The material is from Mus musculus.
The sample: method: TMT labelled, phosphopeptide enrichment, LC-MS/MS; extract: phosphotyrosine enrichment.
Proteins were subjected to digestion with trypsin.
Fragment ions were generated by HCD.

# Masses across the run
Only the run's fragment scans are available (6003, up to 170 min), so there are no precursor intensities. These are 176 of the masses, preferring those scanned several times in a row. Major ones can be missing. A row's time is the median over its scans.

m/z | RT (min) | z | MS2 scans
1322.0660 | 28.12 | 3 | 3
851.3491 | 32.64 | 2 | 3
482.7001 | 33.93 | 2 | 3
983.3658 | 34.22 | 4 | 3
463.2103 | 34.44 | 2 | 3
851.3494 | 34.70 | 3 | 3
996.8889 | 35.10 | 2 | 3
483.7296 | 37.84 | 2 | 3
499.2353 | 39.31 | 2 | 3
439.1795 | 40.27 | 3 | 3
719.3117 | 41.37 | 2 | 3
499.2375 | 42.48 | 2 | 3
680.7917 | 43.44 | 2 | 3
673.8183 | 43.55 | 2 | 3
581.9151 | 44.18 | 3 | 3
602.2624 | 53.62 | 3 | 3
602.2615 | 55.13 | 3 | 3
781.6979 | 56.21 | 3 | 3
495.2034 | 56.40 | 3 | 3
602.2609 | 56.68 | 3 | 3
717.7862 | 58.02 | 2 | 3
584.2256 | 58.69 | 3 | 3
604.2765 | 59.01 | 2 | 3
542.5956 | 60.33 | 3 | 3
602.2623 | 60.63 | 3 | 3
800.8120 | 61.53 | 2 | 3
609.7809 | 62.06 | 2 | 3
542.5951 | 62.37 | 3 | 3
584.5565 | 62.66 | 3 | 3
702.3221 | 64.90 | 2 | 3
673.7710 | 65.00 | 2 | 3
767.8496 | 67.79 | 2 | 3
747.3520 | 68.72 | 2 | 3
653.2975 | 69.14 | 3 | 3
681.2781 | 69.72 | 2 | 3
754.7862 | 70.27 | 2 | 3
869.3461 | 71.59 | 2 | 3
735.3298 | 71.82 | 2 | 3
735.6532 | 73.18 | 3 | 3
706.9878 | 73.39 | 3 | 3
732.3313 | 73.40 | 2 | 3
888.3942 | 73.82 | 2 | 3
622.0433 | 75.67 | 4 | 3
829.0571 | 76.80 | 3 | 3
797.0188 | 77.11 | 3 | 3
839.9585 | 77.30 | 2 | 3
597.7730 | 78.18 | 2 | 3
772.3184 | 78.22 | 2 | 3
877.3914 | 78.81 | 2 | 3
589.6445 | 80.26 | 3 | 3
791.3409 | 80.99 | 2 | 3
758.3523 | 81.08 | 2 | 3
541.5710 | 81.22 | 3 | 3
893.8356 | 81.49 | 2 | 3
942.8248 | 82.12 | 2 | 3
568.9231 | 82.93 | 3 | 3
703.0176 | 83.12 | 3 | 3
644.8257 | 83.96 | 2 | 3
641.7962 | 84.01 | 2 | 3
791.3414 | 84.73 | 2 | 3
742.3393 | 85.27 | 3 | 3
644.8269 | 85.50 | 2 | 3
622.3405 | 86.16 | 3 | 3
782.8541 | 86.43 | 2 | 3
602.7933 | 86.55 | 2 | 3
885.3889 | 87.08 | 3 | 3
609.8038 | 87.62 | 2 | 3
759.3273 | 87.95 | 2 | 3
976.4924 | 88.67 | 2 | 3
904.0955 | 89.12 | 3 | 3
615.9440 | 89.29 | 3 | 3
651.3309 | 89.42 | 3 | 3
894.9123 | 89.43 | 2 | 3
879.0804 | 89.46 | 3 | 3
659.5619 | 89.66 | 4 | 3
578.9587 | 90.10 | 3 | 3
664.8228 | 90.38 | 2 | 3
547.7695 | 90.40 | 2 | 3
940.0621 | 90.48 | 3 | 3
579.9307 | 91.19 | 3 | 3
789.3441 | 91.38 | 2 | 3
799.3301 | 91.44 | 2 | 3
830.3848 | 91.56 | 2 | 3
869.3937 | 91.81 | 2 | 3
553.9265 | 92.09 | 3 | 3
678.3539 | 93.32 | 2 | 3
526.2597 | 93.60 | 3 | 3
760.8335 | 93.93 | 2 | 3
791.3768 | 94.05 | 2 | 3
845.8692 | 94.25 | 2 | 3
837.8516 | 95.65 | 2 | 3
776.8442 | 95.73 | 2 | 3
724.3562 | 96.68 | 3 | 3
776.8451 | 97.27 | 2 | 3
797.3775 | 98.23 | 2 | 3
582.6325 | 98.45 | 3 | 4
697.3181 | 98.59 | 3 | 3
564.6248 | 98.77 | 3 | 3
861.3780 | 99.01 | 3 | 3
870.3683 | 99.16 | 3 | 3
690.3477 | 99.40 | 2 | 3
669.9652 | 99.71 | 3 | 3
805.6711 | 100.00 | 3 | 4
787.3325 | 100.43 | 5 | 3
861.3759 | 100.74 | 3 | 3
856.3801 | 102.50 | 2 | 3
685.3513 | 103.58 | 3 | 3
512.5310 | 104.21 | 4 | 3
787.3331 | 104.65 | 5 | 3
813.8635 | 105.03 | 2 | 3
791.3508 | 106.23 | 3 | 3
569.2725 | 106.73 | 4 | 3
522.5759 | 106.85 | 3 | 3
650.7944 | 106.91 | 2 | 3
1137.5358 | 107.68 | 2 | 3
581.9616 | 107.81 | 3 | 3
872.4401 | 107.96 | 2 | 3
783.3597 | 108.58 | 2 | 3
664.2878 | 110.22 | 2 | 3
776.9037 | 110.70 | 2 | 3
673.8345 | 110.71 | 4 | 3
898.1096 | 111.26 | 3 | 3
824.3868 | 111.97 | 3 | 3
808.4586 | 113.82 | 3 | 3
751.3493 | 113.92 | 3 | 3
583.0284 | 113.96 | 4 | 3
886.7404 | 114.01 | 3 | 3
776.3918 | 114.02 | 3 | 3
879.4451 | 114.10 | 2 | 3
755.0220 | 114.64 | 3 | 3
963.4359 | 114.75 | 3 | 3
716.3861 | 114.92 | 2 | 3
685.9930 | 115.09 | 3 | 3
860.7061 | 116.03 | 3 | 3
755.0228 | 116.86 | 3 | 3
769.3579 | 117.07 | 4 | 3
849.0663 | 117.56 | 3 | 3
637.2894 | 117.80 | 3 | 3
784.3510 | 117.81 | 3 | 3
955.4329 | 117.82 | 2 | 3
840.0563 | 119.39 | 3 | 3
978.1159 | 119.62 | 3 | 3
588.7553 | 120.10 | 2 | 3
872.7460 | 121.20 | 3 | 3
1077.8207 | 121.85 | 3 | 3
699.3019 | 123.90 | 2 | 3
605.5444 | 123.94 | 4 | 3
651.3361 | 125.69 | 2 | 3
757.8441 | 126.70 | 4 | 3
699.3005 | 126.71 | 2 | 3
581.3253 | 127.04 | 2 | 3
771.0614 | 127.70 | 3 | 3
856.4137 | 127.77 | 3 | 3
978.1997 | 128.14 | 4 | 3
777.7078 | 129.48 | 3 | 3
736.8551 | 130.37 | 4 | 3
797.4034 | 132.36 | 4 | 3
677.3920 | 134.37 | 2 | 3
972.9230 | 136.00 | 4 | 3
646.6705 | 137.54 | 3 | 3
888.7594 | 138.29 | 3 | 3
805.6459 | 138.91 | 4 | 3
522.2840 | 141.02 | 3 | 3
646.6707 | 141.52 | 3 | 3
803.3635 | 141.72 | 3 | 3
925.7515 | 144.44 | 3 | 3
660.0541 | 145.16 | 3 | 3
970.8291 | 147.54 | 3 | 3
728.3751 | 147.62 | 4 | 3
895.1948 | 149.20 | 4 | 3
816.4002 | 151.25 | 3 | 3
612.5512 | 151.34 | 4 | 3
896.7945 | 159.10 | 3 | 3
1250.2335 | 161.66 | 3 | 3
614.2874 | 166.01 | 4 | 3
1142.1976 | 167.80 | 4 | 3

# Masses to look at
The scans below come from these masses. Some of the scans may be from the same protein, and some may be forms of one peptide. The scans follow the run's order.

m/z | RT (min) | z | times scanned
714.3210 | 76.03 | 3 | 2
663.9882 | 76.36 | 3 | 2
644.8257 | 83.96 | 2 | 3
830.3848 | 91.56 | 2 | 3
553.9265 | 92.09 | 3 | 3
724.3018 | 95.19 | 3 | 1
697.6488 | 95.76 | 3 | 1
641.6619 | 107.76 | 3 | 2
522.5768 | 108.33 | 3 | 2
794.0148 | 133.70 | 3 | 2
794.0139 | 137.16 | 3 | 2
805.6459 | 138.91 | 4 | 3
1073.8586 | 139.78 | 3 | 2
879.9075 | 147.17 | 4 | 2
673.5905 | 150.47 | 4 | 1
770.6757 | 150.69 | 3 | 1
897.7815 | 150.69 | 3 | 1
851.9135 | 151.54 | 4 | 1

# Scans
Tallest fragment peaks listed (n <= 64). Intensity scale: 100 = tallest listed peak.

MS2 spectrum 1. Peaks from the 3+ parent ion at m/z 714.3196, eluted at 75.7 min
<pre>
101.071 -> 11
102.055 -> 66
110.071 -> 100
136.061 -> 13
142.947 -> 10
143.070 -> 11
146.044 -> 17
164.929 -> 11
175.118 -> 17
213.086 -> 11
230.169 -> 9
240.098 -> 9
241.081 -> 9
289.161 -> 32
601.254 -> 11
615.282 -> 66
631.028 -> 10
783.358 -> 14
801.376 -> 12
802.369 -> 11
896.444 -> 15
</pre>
Fragment ions:
- imm(Q), 101.071
- imm(E), 102.055
- imm(H), 110.071
- y1, 175.118
- internal DP, 213.086
- intact tag, 230.169
- y2, 289.161
- b2, 601.254
- y5, 615.282
- b4-H2O, 783.358
- b4, 801.376
- b5-H2O, 896.444
ID: [TMT6plex]-Y[Phospho]QLSIHETEDPNDNR as its M+1 isotope
Confidence in the match: strong
From: Sodium/potassium-transporting ATPase subunit alpha-3 (Atp1a3, Q6PIC6)

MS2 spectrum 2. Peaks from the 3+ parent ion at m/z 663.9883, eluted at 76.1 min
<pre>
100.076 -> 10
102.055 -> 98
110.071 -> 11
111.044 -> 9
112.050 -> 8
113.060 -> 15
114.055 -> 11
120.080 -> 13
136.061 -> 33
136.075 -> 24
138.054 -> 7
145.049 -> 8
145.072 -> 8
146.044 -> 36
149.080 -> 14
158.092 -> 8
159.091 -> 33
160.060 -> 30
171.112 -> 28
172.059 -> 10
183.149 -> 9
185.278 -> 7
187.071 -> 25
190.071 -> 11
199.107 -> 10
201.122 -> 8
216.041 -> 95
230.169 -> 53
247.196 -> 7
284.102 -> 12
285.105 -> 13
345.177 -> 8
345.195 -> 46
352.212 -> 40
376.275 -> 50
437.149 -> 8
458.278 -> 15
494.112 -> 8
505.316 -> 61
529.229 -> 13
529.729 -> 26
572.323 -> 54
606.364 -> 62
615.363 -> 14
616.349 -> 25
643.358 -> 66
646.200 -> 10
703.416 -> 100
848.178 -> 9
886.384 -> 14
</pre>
Fragment ions:
- imm(E), 102.055
- imm(Y), 136.075
- internal TP-CO, 171.112
- internal GE, 187.071
- internal TP, 199.107
- imm(Y(ph)), 216.041
- intact tag, 230.169
- b1, 345.195
- y4++, 352.212
- y1, 376.275
- b2, 458.278
- y2, 505.316
- b3, 572.323
- y3, 606.364
- a4, 615.363
- b4, 643.358
- y4, 703.416
- b5, 886.384
ID: [TMT6plex]-DINAY[Phospho]NGETPTEK[TMT6plex]
Confidence in the match: very strong
From: Peroxiredoxin-6 (Prdx6, O08709)

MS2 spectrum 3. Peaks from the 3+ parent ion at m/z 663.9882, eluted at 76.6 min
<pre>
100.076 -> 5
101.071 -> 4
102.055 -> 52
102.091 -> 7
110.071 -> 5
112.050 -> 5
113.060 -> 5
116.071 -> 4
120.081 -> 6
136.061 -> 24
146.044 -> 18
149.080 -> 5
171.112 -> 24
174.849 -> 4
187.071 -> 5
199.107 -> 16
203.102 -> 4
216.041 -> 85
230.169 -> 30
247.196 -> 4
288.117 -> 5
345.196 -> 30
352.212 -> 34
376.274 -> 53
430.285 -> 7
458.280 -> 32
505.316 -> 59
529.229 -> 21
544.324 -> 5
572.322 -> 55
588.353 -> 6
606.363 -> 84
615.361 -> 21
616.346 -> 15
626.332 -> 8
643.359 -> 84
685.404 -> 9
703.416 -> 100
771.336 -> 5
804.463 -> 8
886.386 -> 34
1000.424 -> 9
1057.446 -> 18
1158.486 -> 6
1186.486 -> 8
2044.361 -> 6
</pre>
Same precursor as scan 2. The peaks in common include that scan's b3, b4, b5, y1, y2, y3, y4 and y4++.
Fragment ions:
- imm(E), 102.055
- internal TP-CO, 171.112
- internal GE, 187.071
- internal TP, 199.107
- imm(Y(ph)), 216.041
- intact tag, 230.169
- internal GET, 288.117
- b1, 345.196
- y4++, 352.212
- y1, 376.274
- a2, 430.285
- b2, 458.280
- y2, 505.316
- a3, 544.324
- b3, 572.322
- y3-H2O, 588.353
- y3, 606.363
- a4, 615.361
- b4-NH3, 626.332
- b4, 643.359
- y4-H2O, 685.404
- y4, 703.416
- y5, 804.463
- b5, 886.386
- b6, 1000.424
- b7, 1057.446
- b8, 1186.486
ID: [TMT6plex]-DINAY[Phospho]NGETPTEK[TMT6plex]
Confidence in the match: very strong
From: Peroxiredoxin-6 (Prdx6, O08709)

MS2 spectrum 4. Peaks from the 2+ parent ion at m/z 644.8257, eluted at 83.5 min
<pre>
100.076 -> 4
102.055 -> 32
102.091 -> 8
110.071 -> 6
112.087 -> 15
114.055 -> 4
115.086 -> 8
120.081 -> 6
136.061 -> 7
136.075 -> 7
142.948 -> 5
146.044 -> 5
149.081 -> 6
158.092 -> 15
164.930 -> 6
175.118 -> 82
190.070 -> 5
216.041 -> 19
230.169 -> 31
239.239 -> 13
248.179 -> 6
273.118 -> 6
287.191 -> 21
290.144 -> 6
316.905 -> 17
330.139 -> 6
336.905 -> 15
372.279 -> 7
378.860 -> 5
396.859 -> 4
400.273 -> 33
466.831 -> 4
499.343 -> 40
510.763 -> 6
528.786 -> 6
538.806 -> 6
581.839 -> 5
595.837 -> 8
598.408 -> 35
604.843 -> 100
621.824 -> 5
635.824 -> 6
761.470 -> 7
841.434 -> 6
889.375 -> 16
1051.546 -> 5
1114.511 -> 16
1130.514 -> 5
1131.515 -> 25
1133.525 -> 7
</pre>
Fragment ions:
- imm(R-NH3), 112.087
- imm(Y), 136.075
- y1-NH3, 158.092
- y1, 175.118
- imm(Y(ph)), 216.041
- intact tag, 230.169
- y2-NH3, 273.118
- b1, 287.191
- y2, 290.144
- y3-NH3, 330.139
- a2, 372.279
- b2, 400.273
- b3, 499.343
- precursor-H3PO4++, 595.837
- b4, 598.408
- precursor-H2O++, 635.824
- b5, 841.434
- y7, 889.375
ID: [TMT6plex]-GIVVY[Phospho]TGDR
Confidence in the match: very strong
From: Sodium/potassium-transporting ATPase subunit alpha-1 (Atp1a1, Q8VDN2)

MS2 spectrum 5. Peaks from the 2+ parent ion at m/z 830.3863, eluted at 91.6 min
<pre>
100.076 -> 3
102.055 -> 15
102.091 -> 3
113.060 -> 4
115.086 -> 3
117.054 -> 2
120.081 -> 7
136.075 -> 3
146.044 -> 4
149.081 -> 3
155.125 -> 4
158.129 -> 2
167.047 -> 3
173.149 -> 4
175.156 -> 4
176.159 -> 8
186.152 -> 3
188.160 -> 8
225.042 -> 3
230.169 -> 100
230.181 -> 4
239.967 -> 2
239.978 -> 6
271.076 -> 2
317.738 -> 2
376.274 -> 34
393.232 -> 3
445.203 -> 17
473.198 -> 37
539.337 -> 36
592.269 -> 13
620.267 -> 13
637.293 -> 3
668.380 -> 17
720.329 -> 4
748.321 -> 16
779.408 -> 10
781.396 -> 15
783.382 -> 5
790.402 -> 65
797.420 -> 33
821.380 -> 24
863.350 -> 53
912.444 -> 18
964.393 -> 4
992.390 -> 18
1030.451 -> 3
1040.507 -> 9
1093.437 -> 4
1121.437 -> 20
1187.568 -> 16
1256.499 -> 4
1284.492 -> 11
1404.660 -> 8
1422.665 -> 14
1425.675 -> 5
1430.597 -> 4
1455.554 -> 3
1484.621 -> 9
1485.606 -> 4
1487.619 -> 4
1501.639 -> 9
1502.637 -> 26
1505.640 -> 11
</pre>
Fragment ions:
- imm(E), 102.055
- imm(F), 120.081
- imm(Y), 136.075
- intact tag, 230.169
- y1, 376.274
- a1, 445.203
- b1, 473.198
- y2, 539.337
- a2, 592.269
- b2, 620.267
- y3, 668.380
- a3, 720.329
- b3, 748.321
- y4-H2O, 779.408
- precursor-H3PO4++, 781.396
- y4, 797.420
- precursor-H2O++, 821.380
- b4, 863.350
- y5, 912.444
- a5, 964.393
- b5, 992.390
- y6, 1040.507
- a6, 1093.437
- b6, 1121.437
- y7, 1187.568
- a7, 1256.499
- b7, 1284.492
ID: [TMT6plex]-Y[Phospho]FQDEEYK[TMT6plex]
Confidence in the match: very strong
From: Synaptic vesicle glycoprotein 2B (Sv2b, Q8BG39)

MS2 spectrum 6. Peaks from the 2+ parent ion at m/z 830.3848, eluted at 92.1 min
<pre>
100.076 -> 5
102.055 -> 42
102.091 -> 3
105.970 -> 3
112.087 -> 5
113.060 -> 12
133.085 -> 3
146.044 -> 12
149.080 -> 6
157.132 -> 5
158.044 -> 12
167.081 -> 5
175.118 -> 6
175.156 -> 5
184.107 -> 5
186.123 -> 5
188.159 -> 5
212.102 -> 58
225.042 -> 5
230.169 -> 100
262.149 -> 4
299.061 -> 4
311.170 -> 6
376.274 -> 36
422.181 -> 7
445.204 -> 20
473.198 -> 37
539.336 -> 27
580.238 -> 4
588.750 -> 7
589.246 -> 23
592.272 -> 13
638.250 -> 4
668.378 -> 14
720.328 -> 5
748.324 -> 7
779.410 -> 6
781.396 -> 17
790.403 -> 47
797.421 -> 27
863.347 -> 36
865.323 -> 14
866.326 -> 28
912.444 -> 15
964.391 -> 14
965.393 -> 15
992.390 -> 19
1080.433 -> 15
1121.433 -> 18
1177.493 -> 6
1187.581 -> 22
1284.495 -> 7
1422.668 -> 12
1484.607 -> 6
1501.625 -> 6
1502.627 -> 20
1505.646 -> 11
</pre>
Same precursor as scan 5. The peaks in common include scan 5's b6, b7, y1, y2, y3, y4, y5 and y7.
Fragment ions:
- imm(E), 102.055
- intact tag, 230.169
- y1, 376.274
- a1, 445.204
- b1, 473.198
- y2, 539.336
- a2, 592.272
- y3, 668.378
- a3, 720.328
- b3, 748.324
- y4-H2O, 779.410
- precursor-H3PO4++, 781.396
- y4, 797.421
- b4, 863.347
- y5, 912.444
- a5, 964.391
- a5 iso1, 965.393
- b5, 992.390
- b6, 1121.433
- y7, 1187.581
- b7, 1284.495
ID: [TMT6plex]-Y[Phospho]FQDEEYK[TMT6plex]
Confidence in the match: very strong
From: Synaptic vesicle glycoprotein 2B (Sv2b, Q8BG39)

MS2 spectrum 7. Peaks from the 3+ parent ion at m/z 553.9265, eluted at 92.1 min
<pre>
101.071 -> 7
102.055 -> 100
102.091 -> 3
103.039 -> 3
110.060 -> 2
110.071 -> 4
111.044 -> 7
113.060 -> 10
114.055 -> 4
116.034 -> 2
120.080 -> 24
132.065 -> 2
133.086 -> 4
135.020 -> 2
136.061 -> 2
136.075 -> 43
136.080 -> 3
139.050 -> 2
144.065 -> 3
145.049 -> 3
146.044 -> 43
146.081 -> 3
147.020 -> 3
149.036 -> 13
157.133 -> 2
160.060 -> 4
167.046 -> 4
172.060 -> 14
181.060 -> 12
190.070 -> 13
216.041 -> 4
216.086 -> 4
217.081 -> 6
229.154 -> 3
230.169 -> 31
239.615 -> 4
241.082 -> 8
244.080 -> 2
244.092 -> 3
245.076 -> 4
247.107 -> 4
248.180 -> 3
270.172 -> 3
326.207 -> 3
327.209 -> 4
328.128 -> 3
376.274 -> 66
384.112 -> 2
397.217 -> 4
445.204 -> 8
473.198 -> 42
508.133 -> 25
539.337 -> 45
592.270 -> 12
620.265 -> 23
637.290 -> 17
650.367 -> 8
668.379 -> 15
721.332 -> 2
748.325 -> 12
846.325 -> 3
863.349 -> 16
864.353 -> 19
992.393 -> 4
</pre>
The same neutral mass as scan 5, at another charge. Recurring here: scan 5's b1, b2, b3, b4, b5, y1, y2 and y3.
Fragment ions:
- imm(Q), 101.071
- imm(E), 102.055
- imm(F), 120.080
- imm(Y), 136.075
- imm(Y(ph)), 216.041
- internal DE-CO, 217.081
- intact tag, 230.169
- internal QD, 244.092
- internal DE, 245.076
- y2++, 270.172
- y1, 376.274
- a1, 445.204
- b1, 473.198
- y2, 539.337
- a2, 592.270
- b2, 620.265
- y3-H2O, 650.367
- y3, 668.379
- b3, 748.325
- b4-NH3, 846.325
- b4, 863.349
- b5, 992.393
ID: [TMT6plex]-Y[Phospho]FQDEEYK[TMT6plex]
Confidence in the match: very strong
From: Synaptic vesicle glycoprotein 2B (Sv2b, Q8BG39)

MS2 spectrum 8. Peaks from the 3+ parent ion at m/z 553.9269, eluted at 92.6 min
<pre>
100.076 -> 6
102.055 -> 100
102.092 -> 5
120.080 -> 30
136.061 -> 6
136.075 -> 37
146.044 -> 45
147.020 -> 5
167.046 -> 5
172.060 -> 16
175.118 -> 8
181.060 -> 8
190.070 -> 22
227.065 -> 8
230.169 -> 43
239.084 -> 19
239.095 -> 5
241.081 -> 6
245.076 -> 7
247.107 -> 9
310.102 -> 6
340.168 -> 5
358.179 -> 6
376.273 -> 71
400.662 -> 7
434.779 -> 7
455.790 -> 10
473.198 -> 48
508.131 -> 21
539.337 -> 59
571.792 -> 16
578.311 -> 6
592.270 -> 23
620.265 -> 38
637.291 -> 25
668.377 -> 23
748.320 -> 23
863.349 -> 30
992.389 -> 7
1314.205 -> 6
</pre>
The same neutral mass as scan 5, in a different charge state. The peaks in common include that scan's b1, b2, b3, b4, b5, y1, y2 and y3.
Fragment ions:
- imm(E), 102.055
- imm(F), 120.080
- imm(Y), 136.075
- internal DE-H2O, 227.065
- intact tag, 230.169
- internal DE, 245.076
- y1, 376.273
- b1, 473.198
- y2, 539.337
- a2, 592.270
- b2, 620.265
- y3, 668.377
- b3, 748.320
- b4, 863.349
- b5, 992.389
ID: [TMT6plex]-Y[Phospho]FQDEEYK[TMT6plex]
Confidence in the match: very strong
From: Synaptic vesicle glycoprotein 2B (Sv2b, Q8BG39)

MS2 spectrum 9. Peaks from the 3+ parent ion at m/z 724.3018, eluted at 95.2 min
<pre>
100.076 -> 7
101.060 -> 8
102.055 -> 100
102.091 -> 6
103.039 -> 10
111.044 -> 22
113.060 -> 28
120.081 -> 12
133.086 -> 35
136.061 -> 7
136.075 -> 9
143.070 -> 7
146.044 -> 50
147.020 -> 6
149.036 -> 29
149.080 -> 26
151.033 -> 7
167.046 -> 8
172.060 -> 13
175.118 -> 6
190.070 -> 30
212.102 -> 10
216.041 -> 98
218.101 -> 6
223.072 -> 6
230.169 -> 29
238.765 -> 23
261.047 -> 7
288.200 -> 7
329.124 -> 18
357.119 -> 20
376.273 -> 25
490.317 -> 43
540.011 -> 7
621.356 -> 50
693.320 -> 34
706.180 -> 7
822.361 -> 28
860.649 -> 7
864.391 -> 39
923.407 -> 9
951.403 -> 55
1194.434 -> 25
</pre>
Fragment ions:
- imm(E), 102.055
- imm(Y), 136.075
- imm(Y(ph)), 216.041
- intact tag, 230.169
- y1, 376.273
- y2, 490.317
- y3, 621.356
- b5, 693.320
- b6, 822.361
- y4, 864.391
- a7, 923.407
- b7, 951.403
- b8, 1194.434
ID: [TMT6plex]-SSSSDEEY[Phospho]IY[Phospho]MNK[TMT6plex]
Confidence in the match: very strong
From: Actin filament-associated protein 1-like 2 (Afap1l2, Q5DTU0)

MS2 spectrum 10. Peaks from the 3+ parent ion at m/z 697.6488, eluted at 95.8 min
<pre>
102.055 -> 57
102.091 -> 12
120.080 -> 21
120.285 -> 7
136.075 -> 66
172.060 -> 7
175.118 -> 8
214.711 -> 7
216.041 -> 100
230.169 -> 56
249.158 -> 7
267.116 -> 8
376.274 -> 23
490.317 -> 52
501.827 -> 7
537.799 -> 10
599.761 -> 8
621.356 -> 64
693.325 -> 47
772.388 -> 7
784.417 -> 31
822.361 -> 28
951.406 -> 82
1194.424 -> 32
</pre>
Compared with scan 9, this peptide measures about 79.96 Da lighter. Recurring here: that scan's b5, b6, b7, b8, y1, y2 and y3. Moved by the same mass: scan 9's y4 to 784.417.
Fragment ions:
- imm(E), 102.055
- imm(Y), 136.075
- imm(Y(ph)), 216.041
- intact tag, 230.169
- y1, 376.274
- y2, 490.317
- y3, 621.356
- b5, 693.325
- y4, 784.417
- b6, 822.361
- b7, 951.406
- b8, 1194.424
ID: [TMT6plex]-SSSSDEEY[Phospho]IYMNK[TMT6plex]
Confidence in the match: very strong
From: Actin filament-associated protein 1-like 2 (Afap1l2, Q5DTU0)

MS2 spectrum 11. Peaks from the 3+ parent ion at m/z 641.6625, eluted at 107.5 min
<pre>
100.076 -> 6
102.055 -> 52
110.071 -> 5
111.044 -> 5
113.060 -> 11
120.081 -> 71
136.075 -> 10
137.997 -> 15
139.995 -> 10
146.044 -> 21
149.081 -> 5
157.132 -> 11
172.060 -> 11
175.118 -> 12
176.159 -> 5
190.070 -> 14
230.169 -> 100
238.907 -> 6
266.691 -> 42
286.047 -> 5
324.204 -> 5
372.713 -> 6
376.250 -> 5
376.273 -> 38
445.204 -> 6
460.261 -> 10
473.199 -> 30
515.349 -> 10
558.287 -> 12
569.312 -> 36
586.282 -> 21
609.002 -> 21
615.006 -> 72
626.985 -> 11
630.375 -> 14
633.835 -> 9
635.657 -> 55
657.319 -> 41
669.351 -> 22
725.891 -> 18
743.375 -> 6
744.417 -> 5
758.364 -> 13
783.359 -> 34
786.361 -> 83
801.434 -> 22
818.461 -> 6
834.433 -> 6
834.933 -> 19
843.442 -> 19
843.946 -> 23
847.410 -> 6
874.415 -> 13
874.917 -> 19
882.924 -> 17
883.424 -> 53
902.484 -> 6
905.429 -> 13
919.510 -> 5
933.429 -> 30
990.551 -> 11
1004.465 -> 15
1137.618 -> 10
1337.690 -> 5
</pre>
Fragment ions:
- imm(E), 102.055
- imm(F), 120.081
- imm(Y), 136.075
- intact tag, 230.169
- y2++, 266.691
- y3++, 324.204
- y4-NH3++, 372.713
- y1, 376.273
- a1, 445.204
- y6++, 460.261
- b1, 473.199
- y2-NH3, 515.349
- a2, 558.287
- y8++, 569.312
- b2, 586.282
- precursor-H3PO4+++, 609.002
- y3-NH3, 630.375
- y9++, 633.835
- precursor-H2O+++, 635.657
- b3, 657.319
- y10++, 669.351
- y11++, 725.891
- y4-NH3, 744.417
- a4, 758.364
- b4, 786.361
- y5-NH3, 801.434
- y5, 818.461
- y6-NH3, 902.484
- a5, 905.429
- y6, 919.510
- b5, 933.429
- y7, 990.551
- b6, 1004.465
- y8, 1137.618
- y10, 1337.690
ID: [TMT6plex]-Y[Phospho]LAEFATGNDRK[TMT6plex]
Confidence in the match: very strong
From: 14-3-3 protein epsilon (Ywhae, P62259)

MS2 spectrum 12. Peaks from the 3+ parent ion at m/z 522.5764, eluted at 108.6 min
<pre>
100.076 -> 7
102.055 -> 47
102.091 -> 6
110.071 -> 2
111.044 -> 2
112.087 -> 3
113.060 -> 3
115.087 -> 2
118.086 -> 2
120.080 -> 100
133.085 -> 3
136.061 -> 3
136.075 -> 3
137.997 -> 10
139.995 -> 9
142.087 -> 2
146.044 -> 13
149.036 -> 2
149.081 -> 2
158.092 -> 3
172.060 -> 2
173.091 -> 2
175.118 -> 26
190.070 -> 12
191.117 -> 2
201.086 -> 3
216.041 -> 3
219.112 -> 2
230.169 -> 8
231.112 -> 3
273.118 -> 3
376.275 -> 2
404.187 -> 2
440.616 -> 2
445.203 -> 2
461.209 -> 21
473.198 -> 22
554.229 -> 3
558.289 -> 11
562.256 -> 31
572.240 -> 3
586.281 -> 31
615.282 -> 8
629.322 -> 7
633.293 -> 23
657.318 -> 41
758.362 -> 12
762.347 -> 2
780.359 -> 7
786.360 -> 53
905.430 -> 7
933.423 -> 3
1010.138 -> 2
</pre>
Compared with scan 11, the neutral mass is about 357.26 Da lighter. The peaks in common include that scan's b1, b2, b3, b4 and b5. Shifted by that mass: that scan's y5 to 461.209 (y4 here), y6 to 562.256 (y5 here), y7 to 633.293 (y6 here), y8 to 780.359 (y7 here).
Fragment ions:
- imm(E), 102.055
- imm(R-NH3), 112.087
- imm(F), 120.080
- imm(Y), 136.075
- y1-NH3, 158.092
- internal AT, 173.091
- y1, 175.118
- internal FA-CO, 191.117
- internal AE, 201.086
- imm(Y(ph)), 216.041
- internal FA, 219.112
- intact tag, 230.169
- y2-NH3, 273.118
- y3, 404.187
- a1, 445.203
- y4, 461.209
- b1, 473.198
- a2, 558.289
- y5, 562.256
- b2, 586.281
- y6-H2O, 615.282
- a3, 629.322
- y6, 633.293
- b3, 657.318
- a4, 758.362
- y7-H2O, 762.347
- y7, 780.359
- b4, 786.360
- a5, 905.430
- b5, 933.423
ID: [TMT6plex]-Y[Phospho]LAEFATGNDR
Confidence in the match: very strong
From: 14-3-3 protein epsilon (Ywhae, P62259)

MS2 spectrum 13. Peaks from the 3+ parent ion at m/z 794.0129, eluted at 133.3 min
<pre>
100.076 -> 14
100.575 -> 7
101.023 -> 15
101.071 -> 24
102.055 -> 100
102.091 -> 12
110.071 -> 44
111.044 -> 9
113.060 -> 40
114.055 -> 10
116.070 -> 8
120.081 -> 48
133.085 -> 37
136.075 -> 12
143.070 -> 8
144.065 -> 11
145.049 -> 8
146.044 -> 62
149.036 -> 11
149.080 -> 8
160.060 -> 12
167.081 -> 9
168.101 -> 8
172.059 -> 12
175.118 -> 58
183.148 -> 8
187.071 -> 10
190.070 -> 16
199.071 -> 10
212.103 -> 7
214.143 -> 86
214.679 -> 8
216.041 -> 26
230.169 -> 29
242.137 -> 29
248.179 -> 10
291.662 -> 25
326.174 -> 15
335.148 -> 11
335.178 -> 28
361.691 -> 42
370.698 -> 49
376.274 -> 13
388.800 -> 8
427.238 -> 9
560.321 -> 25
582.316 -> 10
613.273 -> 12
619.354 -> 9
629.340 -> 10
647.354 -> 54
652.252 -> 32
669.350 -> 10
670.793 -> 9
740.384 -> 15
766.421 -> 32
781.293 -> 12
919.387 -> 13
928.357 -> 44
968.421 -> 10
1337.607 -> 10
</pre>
Fragment ions:
- imm(E), 102.055
- imm(H), 110.071
- imm(F), 120.081
- imm(Y), 136.075
- y1, 175.118
- imm(Y(ph)), 216.041
- intact tag, 230.169
- b3++, 291.662
- b4-H2O++, 326.174
- y2, 335.148
- b4++, 335.178
- b5-H2O++, 361.691
- b5++, 370.698
- b6++, 427.238
- b3, 582.316
- b8++, 613.273
- y5, 652.252
- b4, 669.350
- b5, 740.384
- y6, 781.293
- y7, 928.357
ID: [TMT6plex]-THNSALEY[Phospho]NIFEGMEC[Carbamidomethyl]R
Confidence in the match: very strong
From: Dihydropyrimidinase-related protein 2 (Dpysl2, O08553)

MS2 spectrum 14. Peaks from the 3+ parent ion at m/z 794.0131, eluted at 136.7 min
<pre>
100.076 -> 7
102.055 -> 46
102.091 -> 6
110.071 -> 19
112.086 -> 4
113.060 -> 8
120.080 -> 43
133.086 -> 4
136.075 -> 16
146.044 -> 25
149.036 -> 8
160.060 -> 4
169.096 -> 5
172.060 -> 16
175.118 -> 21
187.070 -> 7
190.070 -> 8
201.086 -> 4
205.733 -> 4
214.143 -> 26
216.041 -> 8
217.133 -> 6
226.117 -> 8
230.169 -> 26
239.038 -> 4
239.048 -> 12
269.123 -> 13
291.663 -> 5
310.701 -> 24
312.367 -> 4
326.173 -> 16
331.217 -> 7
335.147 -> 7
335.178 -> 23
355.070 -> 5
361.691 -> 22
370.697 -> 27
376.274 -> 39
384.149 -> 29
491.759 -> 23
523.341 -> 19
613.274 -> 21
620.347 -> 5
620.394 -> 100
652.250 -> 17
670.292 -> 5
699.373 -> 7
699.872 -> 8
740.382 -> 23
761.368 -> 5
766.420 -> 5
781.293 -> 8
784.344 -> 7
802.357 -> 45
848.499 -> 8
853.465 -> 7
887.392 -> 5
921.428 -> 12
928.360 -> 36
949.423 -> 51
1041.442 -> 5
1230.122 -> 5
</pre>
The same precursor as scan 13, but 3 min later. Recurring here: that scan's b5, b5++, b8++, y1, y2, y5, y6 and y7.
Fragment ions:
- imm(E), 102.055
- imm(H), 110.071
- imm(R-NH3), 112.086
- imm(F), 120.080
- imm(Y), 136.075
- y1, 175.118
- imm(Y(ph)), 216.041
- intact tag, 230.169
- b3++, 291.663
- b4-H2O++, 326.173
- b1, 331.217
- y2, 335.147
- b4++, 335.178
- b5-H2O++, 361.691
- b5++, 370.697
- b7++, 491.759
- b8++, 613.274
- y5, 652.250
- b9++, 670.292
- b5, 740.382
- y6, 781.293
- b6, 853.465
- y7, 928.360
- y8, 1041.442
ID: [TMT6plex]-THNSALEY[Phospho]NIFEGMEC[Carbamidomethyl]R
Confidence in the match: very strong
From: Dihydropyrimidinase-related protein 2 (Dpysl2, O08553)

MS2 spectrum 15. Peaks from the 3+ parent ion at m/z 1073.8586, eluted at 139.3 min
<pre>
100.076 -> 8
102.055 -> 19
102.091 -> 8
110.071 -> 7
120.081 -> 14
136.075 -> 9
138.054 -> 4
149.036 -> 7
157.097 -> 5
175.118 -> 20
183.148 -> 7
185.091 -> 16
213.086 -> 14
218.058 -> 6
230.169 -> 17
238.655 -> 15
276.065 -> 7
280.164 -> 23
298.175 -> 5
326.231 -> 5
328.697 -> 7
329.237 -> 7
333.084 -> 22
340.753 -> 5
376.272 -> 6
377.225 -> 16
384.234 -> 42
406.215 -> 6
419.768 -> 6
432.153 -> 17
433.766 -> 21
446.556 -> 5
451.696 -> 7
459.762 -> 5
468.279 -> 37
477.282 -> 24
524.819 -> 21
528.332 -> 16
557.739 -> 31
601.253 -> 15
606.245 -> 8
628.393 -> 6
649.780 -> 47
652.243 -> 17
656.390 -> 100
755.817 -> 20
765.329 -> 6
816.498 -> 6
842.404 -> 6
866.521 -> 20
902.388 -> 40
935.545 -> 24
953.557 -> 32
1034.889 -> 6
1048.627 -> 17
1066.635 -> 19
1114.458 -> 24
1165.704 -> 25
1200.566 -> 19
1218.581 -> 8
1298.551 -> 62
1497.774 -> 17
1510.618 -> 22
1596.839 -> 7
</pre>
Fragment ions:
- imm(H), 110.071
- imm(F), 120.081
- imm(Y), 136.075
- internal VG, 157.097
- y1, 175.118
- internal PS, 185.091
- internal PD, 213.086
- internal GC[Carbamidomethyl], 218.058
- intact tag, 230.169
- internal C[Carbamidomethyl]D, 276.065
- internal PLS-H2O, 280.164
- internal PLS, 298.175
- b1, 329.237
- internal GC[Carbamidomethyl]D, 333.084
- internal VGC[Carbamidomethyl]D, 432.153
- y6++, 451.696
- b3, 528.332
- y8++, 557.739
- y9++, 601.253
- a4, 628.393
- y10++, 649.780
- y4, 652.243
- b4, 656.390
- y12++, 755.817
- y5, 765.329
- b6, 866.521
- y6, 902.388
- b7-H2O, 935.545
- b7, 953.557
- b8-H2O, 1048.627
- b8, 1066.635
- y8, 1114.458
- b9, 1165.704
- y10, 1298.551
- b12, 1497.774
- y12, 1510.618
- b13, 1596.839
ID: [TMT6plex]-VAQQPLSLVGC[Carbamidomethyl]DVLPDPSPDHLY[Phospho]SFR
Confidence in the match: very strong
From: Actin filament-associated protein 1-like 2 (Afap1l2, Q5DTU0)

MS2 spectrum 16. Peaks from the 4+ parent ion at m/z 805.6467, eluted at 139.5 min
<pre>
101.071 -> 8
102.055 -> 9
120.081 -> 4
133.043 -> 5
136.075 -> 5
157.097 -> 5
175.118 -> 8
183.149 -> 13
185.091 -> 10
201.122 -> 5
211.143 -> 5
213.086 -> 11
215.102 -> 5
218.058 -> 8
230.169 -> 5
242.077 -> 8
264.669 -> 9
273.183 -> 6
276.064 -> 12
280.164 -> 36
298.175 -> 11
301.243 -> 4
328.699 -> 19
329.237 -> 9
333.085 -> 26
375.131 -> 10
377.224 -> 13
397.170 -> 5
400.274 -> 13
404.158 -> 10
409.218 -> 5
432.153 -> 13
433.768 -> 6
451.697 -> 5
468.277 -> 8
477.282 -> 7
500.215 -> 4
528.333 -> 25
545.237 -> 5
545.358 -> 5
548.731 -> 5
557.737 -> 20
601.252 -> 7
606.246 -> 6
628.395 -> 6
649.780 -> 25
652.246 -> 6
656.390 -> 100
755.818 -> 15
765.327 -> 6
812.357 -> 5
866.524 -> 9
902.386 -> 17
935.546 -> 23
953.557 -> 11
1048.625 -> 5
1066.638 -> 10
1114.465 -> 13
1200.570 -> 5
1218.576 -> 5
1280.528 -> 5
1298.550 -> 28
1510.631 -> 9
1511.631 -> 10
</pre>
Same neutral mass as scan 15, in a different charge state and at about the same time. The peaks in common include scan 15's y6++, y8, y8++, y9++, y10, y10++, y12 and y12++.
Fragment ions:
- imm(Q), 101.071
- imm(F), 120.081
- imm(C(cam)), 133.043
- imm(Y), 136.075
- internal VG, 157.097
- y1, 175.118
- internal PL-CO, 183.149
- internal PS, 185.091
- internal LS, 201.122
- internal PL, 211.143
- internal PD, 213.086
- internal DV, 215.102
- internal GC[Carbamidomethyl], 218.058
- intact tag, 230.169
- internal C[Carbamidomethyl]D, 276.064
- internal PLS-H2O, 280.164
- internal PLS, 298.175
- a1, 301.243
- b1, 329.237
- internal GC[Carbamidomethyl]D, 333.085
- internal C[Carbamidomethyl]DV, 375.131
- internal PDPS, 397.170
- b2, 400.274
- y3, 409.218
- internal VGC[Carbamidomethyl]D, 432.153
- y6++, 451.697
- b3, 528.333
- y8-H2O++, 548.731
- y8++, 557.737
- y9++, 601.252
- a4, 628.395
- y10++, 649.780
- y4, 652.246
- b4, 656.390
- y12++, 755.818
- y5, 765.327
- y13++, 812.357
- b6, 866.524
- y6, 902.386
- b7-H2O, 935.546
- b7, 953.557
- b8-H2O, 1048.625
- b8, 1066.638
- y8, 1114.465
- y10-H2O, 1280.528
- y10, 1298.550
- y12, 1510.631
- y12 iso1, 1511.631
ID: [TMT6plex]-VAQQPLSLVGC[Carbamidomethyl]DVLPDPSPDHLY[Phospho]SFR
Confidence in the match: very strong
From: Actin filament-associated protein 1-like 2 (Afap1l2, Q5DTU0)

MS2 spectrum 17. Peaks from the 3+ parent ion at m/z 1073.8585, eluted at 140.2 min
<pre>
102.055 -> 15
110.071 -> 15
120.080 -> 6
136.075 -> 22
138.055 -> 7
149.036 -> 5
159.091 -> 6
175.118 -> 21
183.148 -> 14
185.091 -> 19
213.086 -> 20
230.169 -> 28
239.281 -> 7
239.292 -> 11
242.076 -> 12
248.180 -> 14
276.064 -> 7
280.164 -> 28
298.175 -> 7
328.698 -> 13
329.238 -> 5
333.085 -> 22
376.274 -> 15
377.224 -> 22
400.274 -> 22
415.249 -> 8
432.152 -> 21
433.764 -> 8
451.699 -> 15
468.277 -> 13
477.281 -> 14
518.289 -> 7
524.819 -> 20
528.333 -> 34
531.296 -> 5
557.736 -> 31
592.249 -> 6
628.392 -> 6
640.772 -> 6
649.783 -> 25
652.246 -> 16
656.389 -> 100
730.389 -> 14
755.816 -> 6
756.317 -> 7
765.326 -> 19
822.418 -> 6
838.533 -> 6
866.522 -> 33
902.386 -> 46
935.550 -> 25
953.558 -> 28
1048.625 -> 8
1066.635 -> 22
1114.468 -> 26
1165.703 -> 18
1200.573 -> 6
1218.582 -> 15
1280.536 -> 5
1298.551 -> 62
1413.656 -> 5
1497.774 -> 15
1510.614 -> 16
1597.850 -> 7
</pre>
Same precursor as scan 15. Recurring here: that scan's y6, y6++, y8, y8++, y10, y10++, y12 and y12++.
Fragment ions:
- imm(H), 110.071
- imm(F), 120.080
- imm(Y), 136.075
- y1, 175.118
- internal PS, 185.091
- internal PD, 213.086
- intact tag, 230.169
- internal C[Carbamidomethyl]D, 276.064
- internal PLS-H2O, 280.164
- internal PLS, 298.175
- b1, 329.238
- internal GC[Carbamidomethyl]D, 333.085
- b2, 400.274
- internal VGC[Carbamidomethyl]D, 432.152
- y6++, 451.699
- b3, 528.333
- y8++, 557.736
- y9-H2O++, 592.249
- a4, 628.392
- y10-H2O++, 640.772
- y10++, 649.783
- y4, 652.246
- b4, 656.389
- y12++, 755.816
- y12++ iso1, 756.317
- y5, 765.326
- a6, 838.533
- b6, 866.522
- y6, 902.386
- b7-H2O, 935.550
- b7, 953.558
- b8-H2O, 1048.625
- b8, 1066.635
- y8, 1114.468
- b9, 1165.703
- y10-H2O, 1280.536
- y10, 1298.551
- b12, 1497.774
- y12, 1510.614
ID: [TMT6plex]-VAQQPLSLVGC[Carbamidomethyl]DVLPDPSPDHLY[Phospho]SFR
Confidence in the match: very strong
From: Actin filament-associated protein 1-like 2 (Afap1l2, Q5DTU0)

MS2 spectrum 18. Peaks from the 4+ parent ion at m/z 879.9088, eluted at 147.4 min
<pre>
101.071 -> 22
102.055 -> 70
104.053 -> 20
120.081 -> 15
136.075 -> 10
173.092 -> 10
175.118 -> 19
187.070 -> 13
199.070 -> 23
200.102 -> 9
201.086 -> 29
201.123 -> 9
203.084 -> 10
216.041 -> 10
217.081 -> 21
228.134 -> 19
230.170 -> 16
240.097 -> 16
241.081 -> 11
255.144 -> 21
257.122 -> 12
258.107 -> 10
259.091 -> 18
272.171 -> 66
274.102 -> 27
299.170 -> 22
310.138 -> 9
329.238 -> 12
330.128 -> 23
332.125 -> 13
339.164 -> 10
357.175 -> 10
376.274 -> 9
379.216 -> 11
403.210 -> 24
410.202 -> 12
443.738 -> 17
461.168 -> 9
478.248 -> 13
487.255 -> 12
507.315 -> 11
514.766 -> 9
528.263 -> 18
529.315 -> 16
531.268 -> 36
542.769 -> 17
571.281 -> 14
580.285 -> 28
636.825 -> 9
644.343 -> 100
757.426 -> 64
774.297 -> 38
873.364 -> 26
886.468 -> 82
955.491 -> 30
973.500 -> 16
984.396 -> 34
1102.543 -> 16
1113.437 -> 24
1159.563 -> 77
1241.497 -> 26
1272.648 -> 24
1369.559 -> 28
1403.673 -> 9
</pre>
Fragment ions:
- imm(Q), 101.071
- imm(E), 102.055
- imm(M), 104.053
- imm(Y), 136.075
- internal AE-CO, 173.092
- y1, 175.118
- internal EG, 187.070
- internal ES-H2O, 199.070
- internal QA, 200.102
- internal AE, 201.086
- internal MA, 203.084
- imm(Y(ph)), 216.041
- internal ES, 217.081
- internal VQ, 228.134
- intact tag, 230.170
- internal QE-H2O, 240.097
- internal EE-H2O, 241.081
- y2-NH3, 255.144
- internal QQ, 257.122
- internal QE, 258.107
- internal EE, 259.091
- y2, 272.171
- internal SEG, 274.102
- internal VQA, 299.170
- b1, 329.238
- internal AEE, 330.128
- internal MAE, 332.125
- internal EVQ-H2O, 339.164
- internal EVQ, 357.175
- y3, 403.210
- internal MAEE, 461.168
- b3, 529.315
- y5, 531.268
- b4, 644.343
- b5, 757.426
- y6, 774.297
- y7, 873.364
- b6, 886.468
- b7-H2O, 955.491
- b7, 973.500
- y8-H2O, 984.396
- b8, 1102.543
- y9-NH3, 1113.437
- b9, 1159.563
- y10-NH3, 1241.497
- b10, 1272.648
- y11-NH3, 1369.559
ID: [TMT6plex]-VAEDLESEGLMAEEVQAVQQQEVY[Phospho]GAMPR as its M+1 isotope
Confidence in the match: strong
From: Spectrin alpha chain, non-erythrocytic 1 (Sptan1, P16546)

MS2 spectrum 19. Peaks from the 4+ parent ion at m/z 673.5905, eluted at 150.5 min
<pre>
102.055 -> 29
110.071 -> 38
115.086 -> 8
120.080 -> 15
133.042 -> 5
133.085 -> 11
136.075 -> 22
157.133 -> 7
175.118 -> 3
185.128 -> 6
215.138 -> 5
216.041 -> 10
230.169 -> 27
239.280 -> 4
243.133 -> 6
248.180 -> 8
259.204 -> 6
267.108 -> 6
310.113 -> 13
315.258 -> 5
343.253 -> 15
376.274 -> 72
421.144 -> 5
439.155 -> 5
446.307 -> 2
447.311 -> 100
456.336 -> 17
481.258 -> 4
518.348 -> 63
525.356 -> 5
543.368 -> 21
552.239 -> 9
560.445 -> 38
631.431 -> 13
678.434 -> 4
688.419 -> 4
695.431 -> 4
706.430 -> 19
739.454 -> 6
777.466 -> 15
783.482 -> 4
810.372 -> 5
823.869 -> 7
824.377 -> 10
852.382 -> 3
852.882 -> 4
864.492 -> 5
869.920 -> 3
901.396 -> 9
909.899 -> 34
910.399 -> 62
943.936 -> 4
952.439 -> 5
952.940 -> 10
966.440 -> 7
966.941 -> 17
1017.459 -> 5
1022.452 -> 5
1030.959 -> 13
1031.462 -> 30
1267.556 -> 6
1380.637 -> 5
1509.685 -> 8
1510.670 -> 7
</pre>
Fragment ions:
- imm(E), 102.055
- imm(H), 110.071
- imm(C(cam)), 133.042
- imm(Y), 136.075
- internal LA-CO, 157.133
- internal LA, 185.128
- internal IE-CO, 215.138
- imm(Y(ph)), 216.041
- intact tag, 230.169
- internal IE, 243.133
- internal EH, 267.108
- internal HGD, 310.113
- a1, 315.258
- b1, 343.253
- y1, 376.274
- internal EHGD, 439.155
- y2, 447.311
- b2, 456.336
- y3, 518.348
- b3-H2O, 525.356
- b3, 543.368
- y4, 631.431
- a4, 678.434
- b4-H2O, 688.419
- b4, 706.430
- b5, 777.466
- b11++, 823.869
- b11++ iso1, 824.377
- b12++, 852.382
- b12++ iso1, 852.882
- b6, 864.492
- b13++, 909.899
- b13++ iso1, 910.399
- b14++, 966.440
- b14++ iso1, 966.941
- b15++, 1030.959
- b15++ iso1, 1031.462
- b8, 1267.556
- b9, 1380.637
- b10, 1509.685
ID: [TMT6plex]-LLSYASY[Phospho]C[Carbamidomethyl]IEHGDLELAAK[TMT6plex]
Confidence in the match: very strong
From: MICOS complex subunit Mic60 (Immt, Q8CAQ8)

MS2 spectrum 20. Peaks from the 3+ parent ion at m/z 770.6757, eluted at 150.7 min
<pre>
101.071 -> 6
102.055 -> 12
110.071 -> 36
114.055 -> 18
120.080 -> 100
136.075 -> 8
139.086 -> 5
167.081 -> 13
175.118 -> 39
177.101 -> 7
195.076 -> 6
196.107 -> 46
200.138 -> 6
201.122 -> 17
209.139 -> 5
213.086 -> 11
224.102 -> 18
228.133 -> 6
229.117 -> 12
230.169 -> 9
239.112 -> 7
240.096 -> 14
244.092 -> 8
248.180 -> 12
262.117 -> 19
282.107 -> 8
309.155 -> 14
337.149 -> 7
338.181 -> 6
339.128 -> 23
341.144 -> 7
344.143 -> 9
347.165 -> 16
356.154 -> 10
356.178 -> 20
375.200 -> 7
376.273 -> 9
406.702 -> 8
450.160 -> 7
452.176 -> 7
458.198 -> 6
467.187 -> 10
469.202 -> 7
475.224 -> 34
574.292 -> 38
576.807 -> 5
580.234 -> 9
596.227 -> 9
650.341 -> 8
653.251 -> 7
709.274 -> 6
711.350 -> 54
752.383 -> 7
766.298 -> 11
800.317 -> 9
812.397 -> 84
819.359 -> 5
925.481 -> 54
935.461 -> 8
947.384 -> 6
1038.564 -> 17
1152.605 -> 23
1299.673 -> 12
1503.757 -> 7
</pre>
Fragment ions:
- imm(Q), 101.071
- imm(E), 102.055
- imm(H), 110.071
- b1, 114.055
- imm(F), 120.080
- y1, 175.118
- internal NL-CO, 200.138
- internal PD, 213.086
- internal NL, 228.133
- internal TH, 239.112
- b3-H3PO4, 240.096
- internal DQ, 244.092
- internal FN, 262.117
- b4-H3PO4, 337.149
- internal THV, 338.181
- internal PDQ, 341.144
- y3, 347.165
- y6++, 356.178
- internal FNL, 375.200
- y7++, 406.702
- b5-H3PO4, 452.176
- y4-NH3, 458.198
- y4, 475.224
- y5, 574.292
- y10++, 576.807
- b6-H3PO4, 580.234
- y11++, 650.341
- b7-H3PO4, 709.274
- y6, 711.350
- y13++, 752.383
- b8-H3PO4, 766.298
- y7, 812.397
- y8, 925.481
- y9, 1038.564
- y10, 1152.605
- y11, 1299.673
- y13, 1503.757
ID: [Acetyl]-AGS[Phospho]PDQEGFFNLLTHVQGDR
Confidence in the match: very strong
From: Purkinje cell protein 2 (Pcp2, P12660)

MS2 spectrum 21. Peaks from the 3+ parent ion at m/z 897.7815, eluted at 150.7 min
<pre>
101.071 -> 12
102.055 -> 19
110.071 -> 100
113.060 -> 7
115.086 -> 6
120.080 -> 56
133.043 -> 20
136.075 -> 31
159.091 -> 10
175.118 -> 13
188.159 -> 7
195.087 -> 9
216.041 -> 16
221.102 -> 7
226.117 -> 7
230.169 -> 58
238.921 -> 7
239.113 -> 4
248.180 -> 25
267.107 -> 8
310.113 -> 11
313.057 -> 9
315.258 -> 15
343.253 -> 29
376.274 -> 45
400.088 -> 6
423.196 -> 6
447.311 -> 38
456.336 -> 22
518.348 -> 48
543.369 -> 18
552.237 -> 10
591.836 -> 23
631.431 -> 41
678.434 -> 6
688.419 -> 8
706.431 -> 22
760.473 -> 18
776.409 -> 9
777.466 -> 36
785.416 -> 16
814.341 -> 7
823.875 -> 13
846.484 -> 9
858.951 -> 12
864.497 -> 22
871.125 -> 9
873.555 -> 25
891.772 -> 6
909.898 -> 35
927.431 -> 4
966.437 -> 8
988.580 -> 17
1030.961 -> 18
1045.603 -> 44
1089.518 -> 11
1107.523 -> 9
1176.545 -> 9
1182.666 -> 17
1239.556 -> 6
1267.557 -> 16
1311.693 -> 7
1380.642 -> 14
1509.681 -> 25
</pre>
The same neutral mass as scan 19, in a different charge state and at about the same time. The peaks in common include scan 19's b11++, b13++, b14++, b15++, y1, y2, y3 and y4.
Fragment ions:
- imm(E), 102.055
- imm(H), 110.071
- imm(C(cam)), 133.043
- imm(Y), 136.075
- internal HG, 195.087
- imm(Y(ph)), 216.041
- intact tag, 230.169
- internal EH-CO, 239.113
- internal EH, 267.107
- internal HGD, 310.113
- a1, 315.258
- b1, 343.253
- y1, 376.274
- internal HGDL, 423.196
- y2, 447.311
- b2, 456.336
- y3, 518.348
- b3, 543.369
- y9++, 591.836
- y4, 631.431
- a4, 678.434
- b4-H2O, 688.419
- b4, 706.431
- y5, 760.473
- b5, 777.466
- b11++, 823.875
- b6-H2O, 846.484
- b6, 864.497
- y6, 873.555
- b13++, 909.898
- b14++, 966.437
- y7, 988.580
- b15++, 1030.961
- y8, 1045.603
- b7-H2O, 1089.518
- b7, 1107.523
- y9, 1182.666
- a8, 1239.556
- b8, 1267.557
- y10, 1311.693
- b9, 1380.642
- b10, 1509.681
ID: [TMT6plex]-LLSYASY[Phospho]C[Carbamidomethyl]IEHGDLELAAK[TMT6plex]
Confidence in the match: very strong
From: MICOS complex subunit Mic60 (Immt, Q8CAQ8)

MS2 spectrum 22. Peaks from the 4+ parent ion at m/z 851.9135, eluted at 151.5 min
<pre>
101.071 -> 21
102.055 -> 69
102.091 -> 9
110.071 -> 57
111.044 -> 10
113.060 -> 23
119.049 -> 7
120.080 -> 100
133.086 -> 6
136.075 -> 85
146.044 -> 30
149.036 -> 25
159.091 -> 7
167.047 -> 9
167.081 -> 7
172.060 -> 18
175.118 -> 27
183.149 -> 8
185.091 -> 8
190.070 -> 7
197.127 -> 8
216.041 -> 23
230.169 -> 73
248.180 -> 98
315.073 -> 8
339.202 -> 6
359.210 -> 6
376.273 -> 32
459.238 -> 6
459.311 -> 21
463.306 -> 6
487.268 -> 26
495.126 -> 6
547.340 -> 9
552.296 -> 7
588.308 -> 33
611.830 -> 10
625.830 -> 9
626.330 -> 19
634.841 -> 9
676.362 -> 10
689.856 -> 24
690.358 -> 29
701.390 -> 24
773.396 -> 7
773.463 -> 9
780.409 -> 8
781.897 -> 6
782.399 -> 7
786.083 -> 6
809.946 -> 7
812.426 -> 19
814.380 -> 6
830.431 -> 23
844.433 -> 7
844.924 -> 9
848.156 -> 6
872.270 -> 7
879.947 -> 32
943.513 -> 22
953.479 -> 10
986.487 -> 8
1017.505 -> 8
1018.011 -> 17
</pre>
Fragment ions:
- imm(Q), 101.071
- imm(E), 102.055
- imm(F), 120.080
- imm(Y), 136.075
- y1, 175.118
- imm(Y(ph)), 216.041
- intact tag, 230.169
- internal QPL, 339.202
- b1, 359.210
- b2, 487.268
- y6, 588.308
- y7, 701.390
- b5, 812.426
- y8, 830.431
- b10++, 844.433
- b11++, 879.947
- y9, 943.513
- b12++, 953.479
- b13++, 1017.505
- b13++ iso1, 1018.011
ID: [TMT6plex]-EQPLDEEMK[TMT6plex]EAFQNAY[Phospho]LELGGLGER
Confidence in the match: very strong
From: Sodium/potassium-transporting ATPase subunit alpha-3 (Atp1a3, Q6PIC6)

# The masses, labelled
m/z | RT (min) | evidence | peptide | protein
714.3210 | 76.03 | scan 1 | [TMT6plex]-Y[Phospho]QLSIHETEDPNDNR as its M+1 isotope | Atp1a3
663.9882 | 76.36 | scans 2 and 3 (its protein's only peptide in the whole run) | [TMT6plex]-DINAY[Phospho]NGETPTEK[TMT6plex] | Prdx6 (rests on one peptide)
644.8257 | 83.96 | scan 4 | [TMT6plex]-GIVVY[Phospho]TGDR | Atp1a1
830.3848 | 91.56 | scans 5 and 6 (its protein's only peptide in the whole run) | [TMT6plex]-Y[Phospho]FQDEEYK[TMT6plex] | Sv2b (rests on one peptide)
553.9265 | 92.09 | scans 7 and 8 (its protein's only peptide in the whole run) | [TMT6plex]-Y[Phospho]FQDEEYK[TMT6plex] | Sv2b (rests on one peptide)
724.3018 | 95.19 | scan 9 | [TMT6plex]-SSSSDEEY[Phospho]IY[Phospho]MNK[TMT6plex] | Afap1l2
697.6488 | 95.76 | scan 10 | [TMT6plex]-SSSSDEEY[Phospho]IYMNK[TMT6plex] | Afap1l2
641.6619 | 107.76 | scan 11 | [TMT6plex]-Y[Phospho]LAEFATGNDRK[TMT6plex] | Ywhae
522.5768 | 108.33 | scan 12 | [TMT6plex]-Y[Phospho]LAEFATGNDR | Ywhae
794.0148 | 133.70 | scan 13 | [TMT6plex]-THNSALEY[Phospho]NIFEGMEC[Carbamidomethyl]R | Dpysl2
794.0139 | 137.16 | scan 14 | [TMT6plex]-THNSALEY[Phospho]NIFEGMEC[Carbamidomethyl]R | Dpysl2
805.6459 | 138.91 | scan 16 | [TMT6plex]-VAQQPLSLVGC[Carbamidomethyl]DVLPDPSPDHLY[Phospho]SFR | Afap1l2
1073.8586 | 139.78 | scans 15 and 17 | [TMT6plex]-VAQQPLSLVGC[Carbamidomethyl]DVLPDPSPDHLY[Phospho]SFR | Afap1l2
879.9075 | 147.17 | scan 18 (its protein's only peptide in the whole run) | [TMT6plex]-VAEDLESEGLMAEEVQAVQQQEVY[Phospho]GAMPR as its M+1 isotope | Sptan1 (rests on one peptide)
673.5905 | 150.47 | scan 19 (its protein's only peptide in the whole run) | [TMT6plex]-LLSYASY[Phospho]C[Carbamidomethyl]IEHGDLELAAK[TMT6plex] | Immt (rests on one peptide)
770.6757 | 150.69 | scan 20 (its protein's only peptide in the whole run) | [Acetyl]-AGS[Phospho]PDQEGFFNLLTHVQGDR | Pcp2 (rests on one peptide)
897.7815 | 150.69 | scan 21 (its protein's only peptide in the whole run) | [TMT6plex]-LLSYASY[Phospho]C[Carbamidomethyl]IEHGDLELAAK[TMT6plex] | Immt (rests on one peptide)
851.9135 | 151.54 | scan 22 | [TMT6plex]-EQPLDEEMK[TMT6plex]EAFQNAY[Phospho]LELGGLGER | Atp1a3

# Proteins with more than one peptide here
- Scans 1 and 22: 2 peptides of Sodium/potassium-transporting ATPase subunit alpha-3 (Atp1a3, Q6PIC6). These scans cover residues 478-492 and 517-541 of its 1013 residues.
- Scans 9, 10, 15, 16 and 17: 2 peptides of Actin filament-associated protein 1-like 2 (Afap1l2, Q5DTU0). These scans cover residues 47-59 and 391-416 of its 825 residues.
- Scans 11 and 12: 2 peptides of 14-3-3 protein epsilon (Ywhae, P62259). These scans cover residues 131-142 of its 255 residues.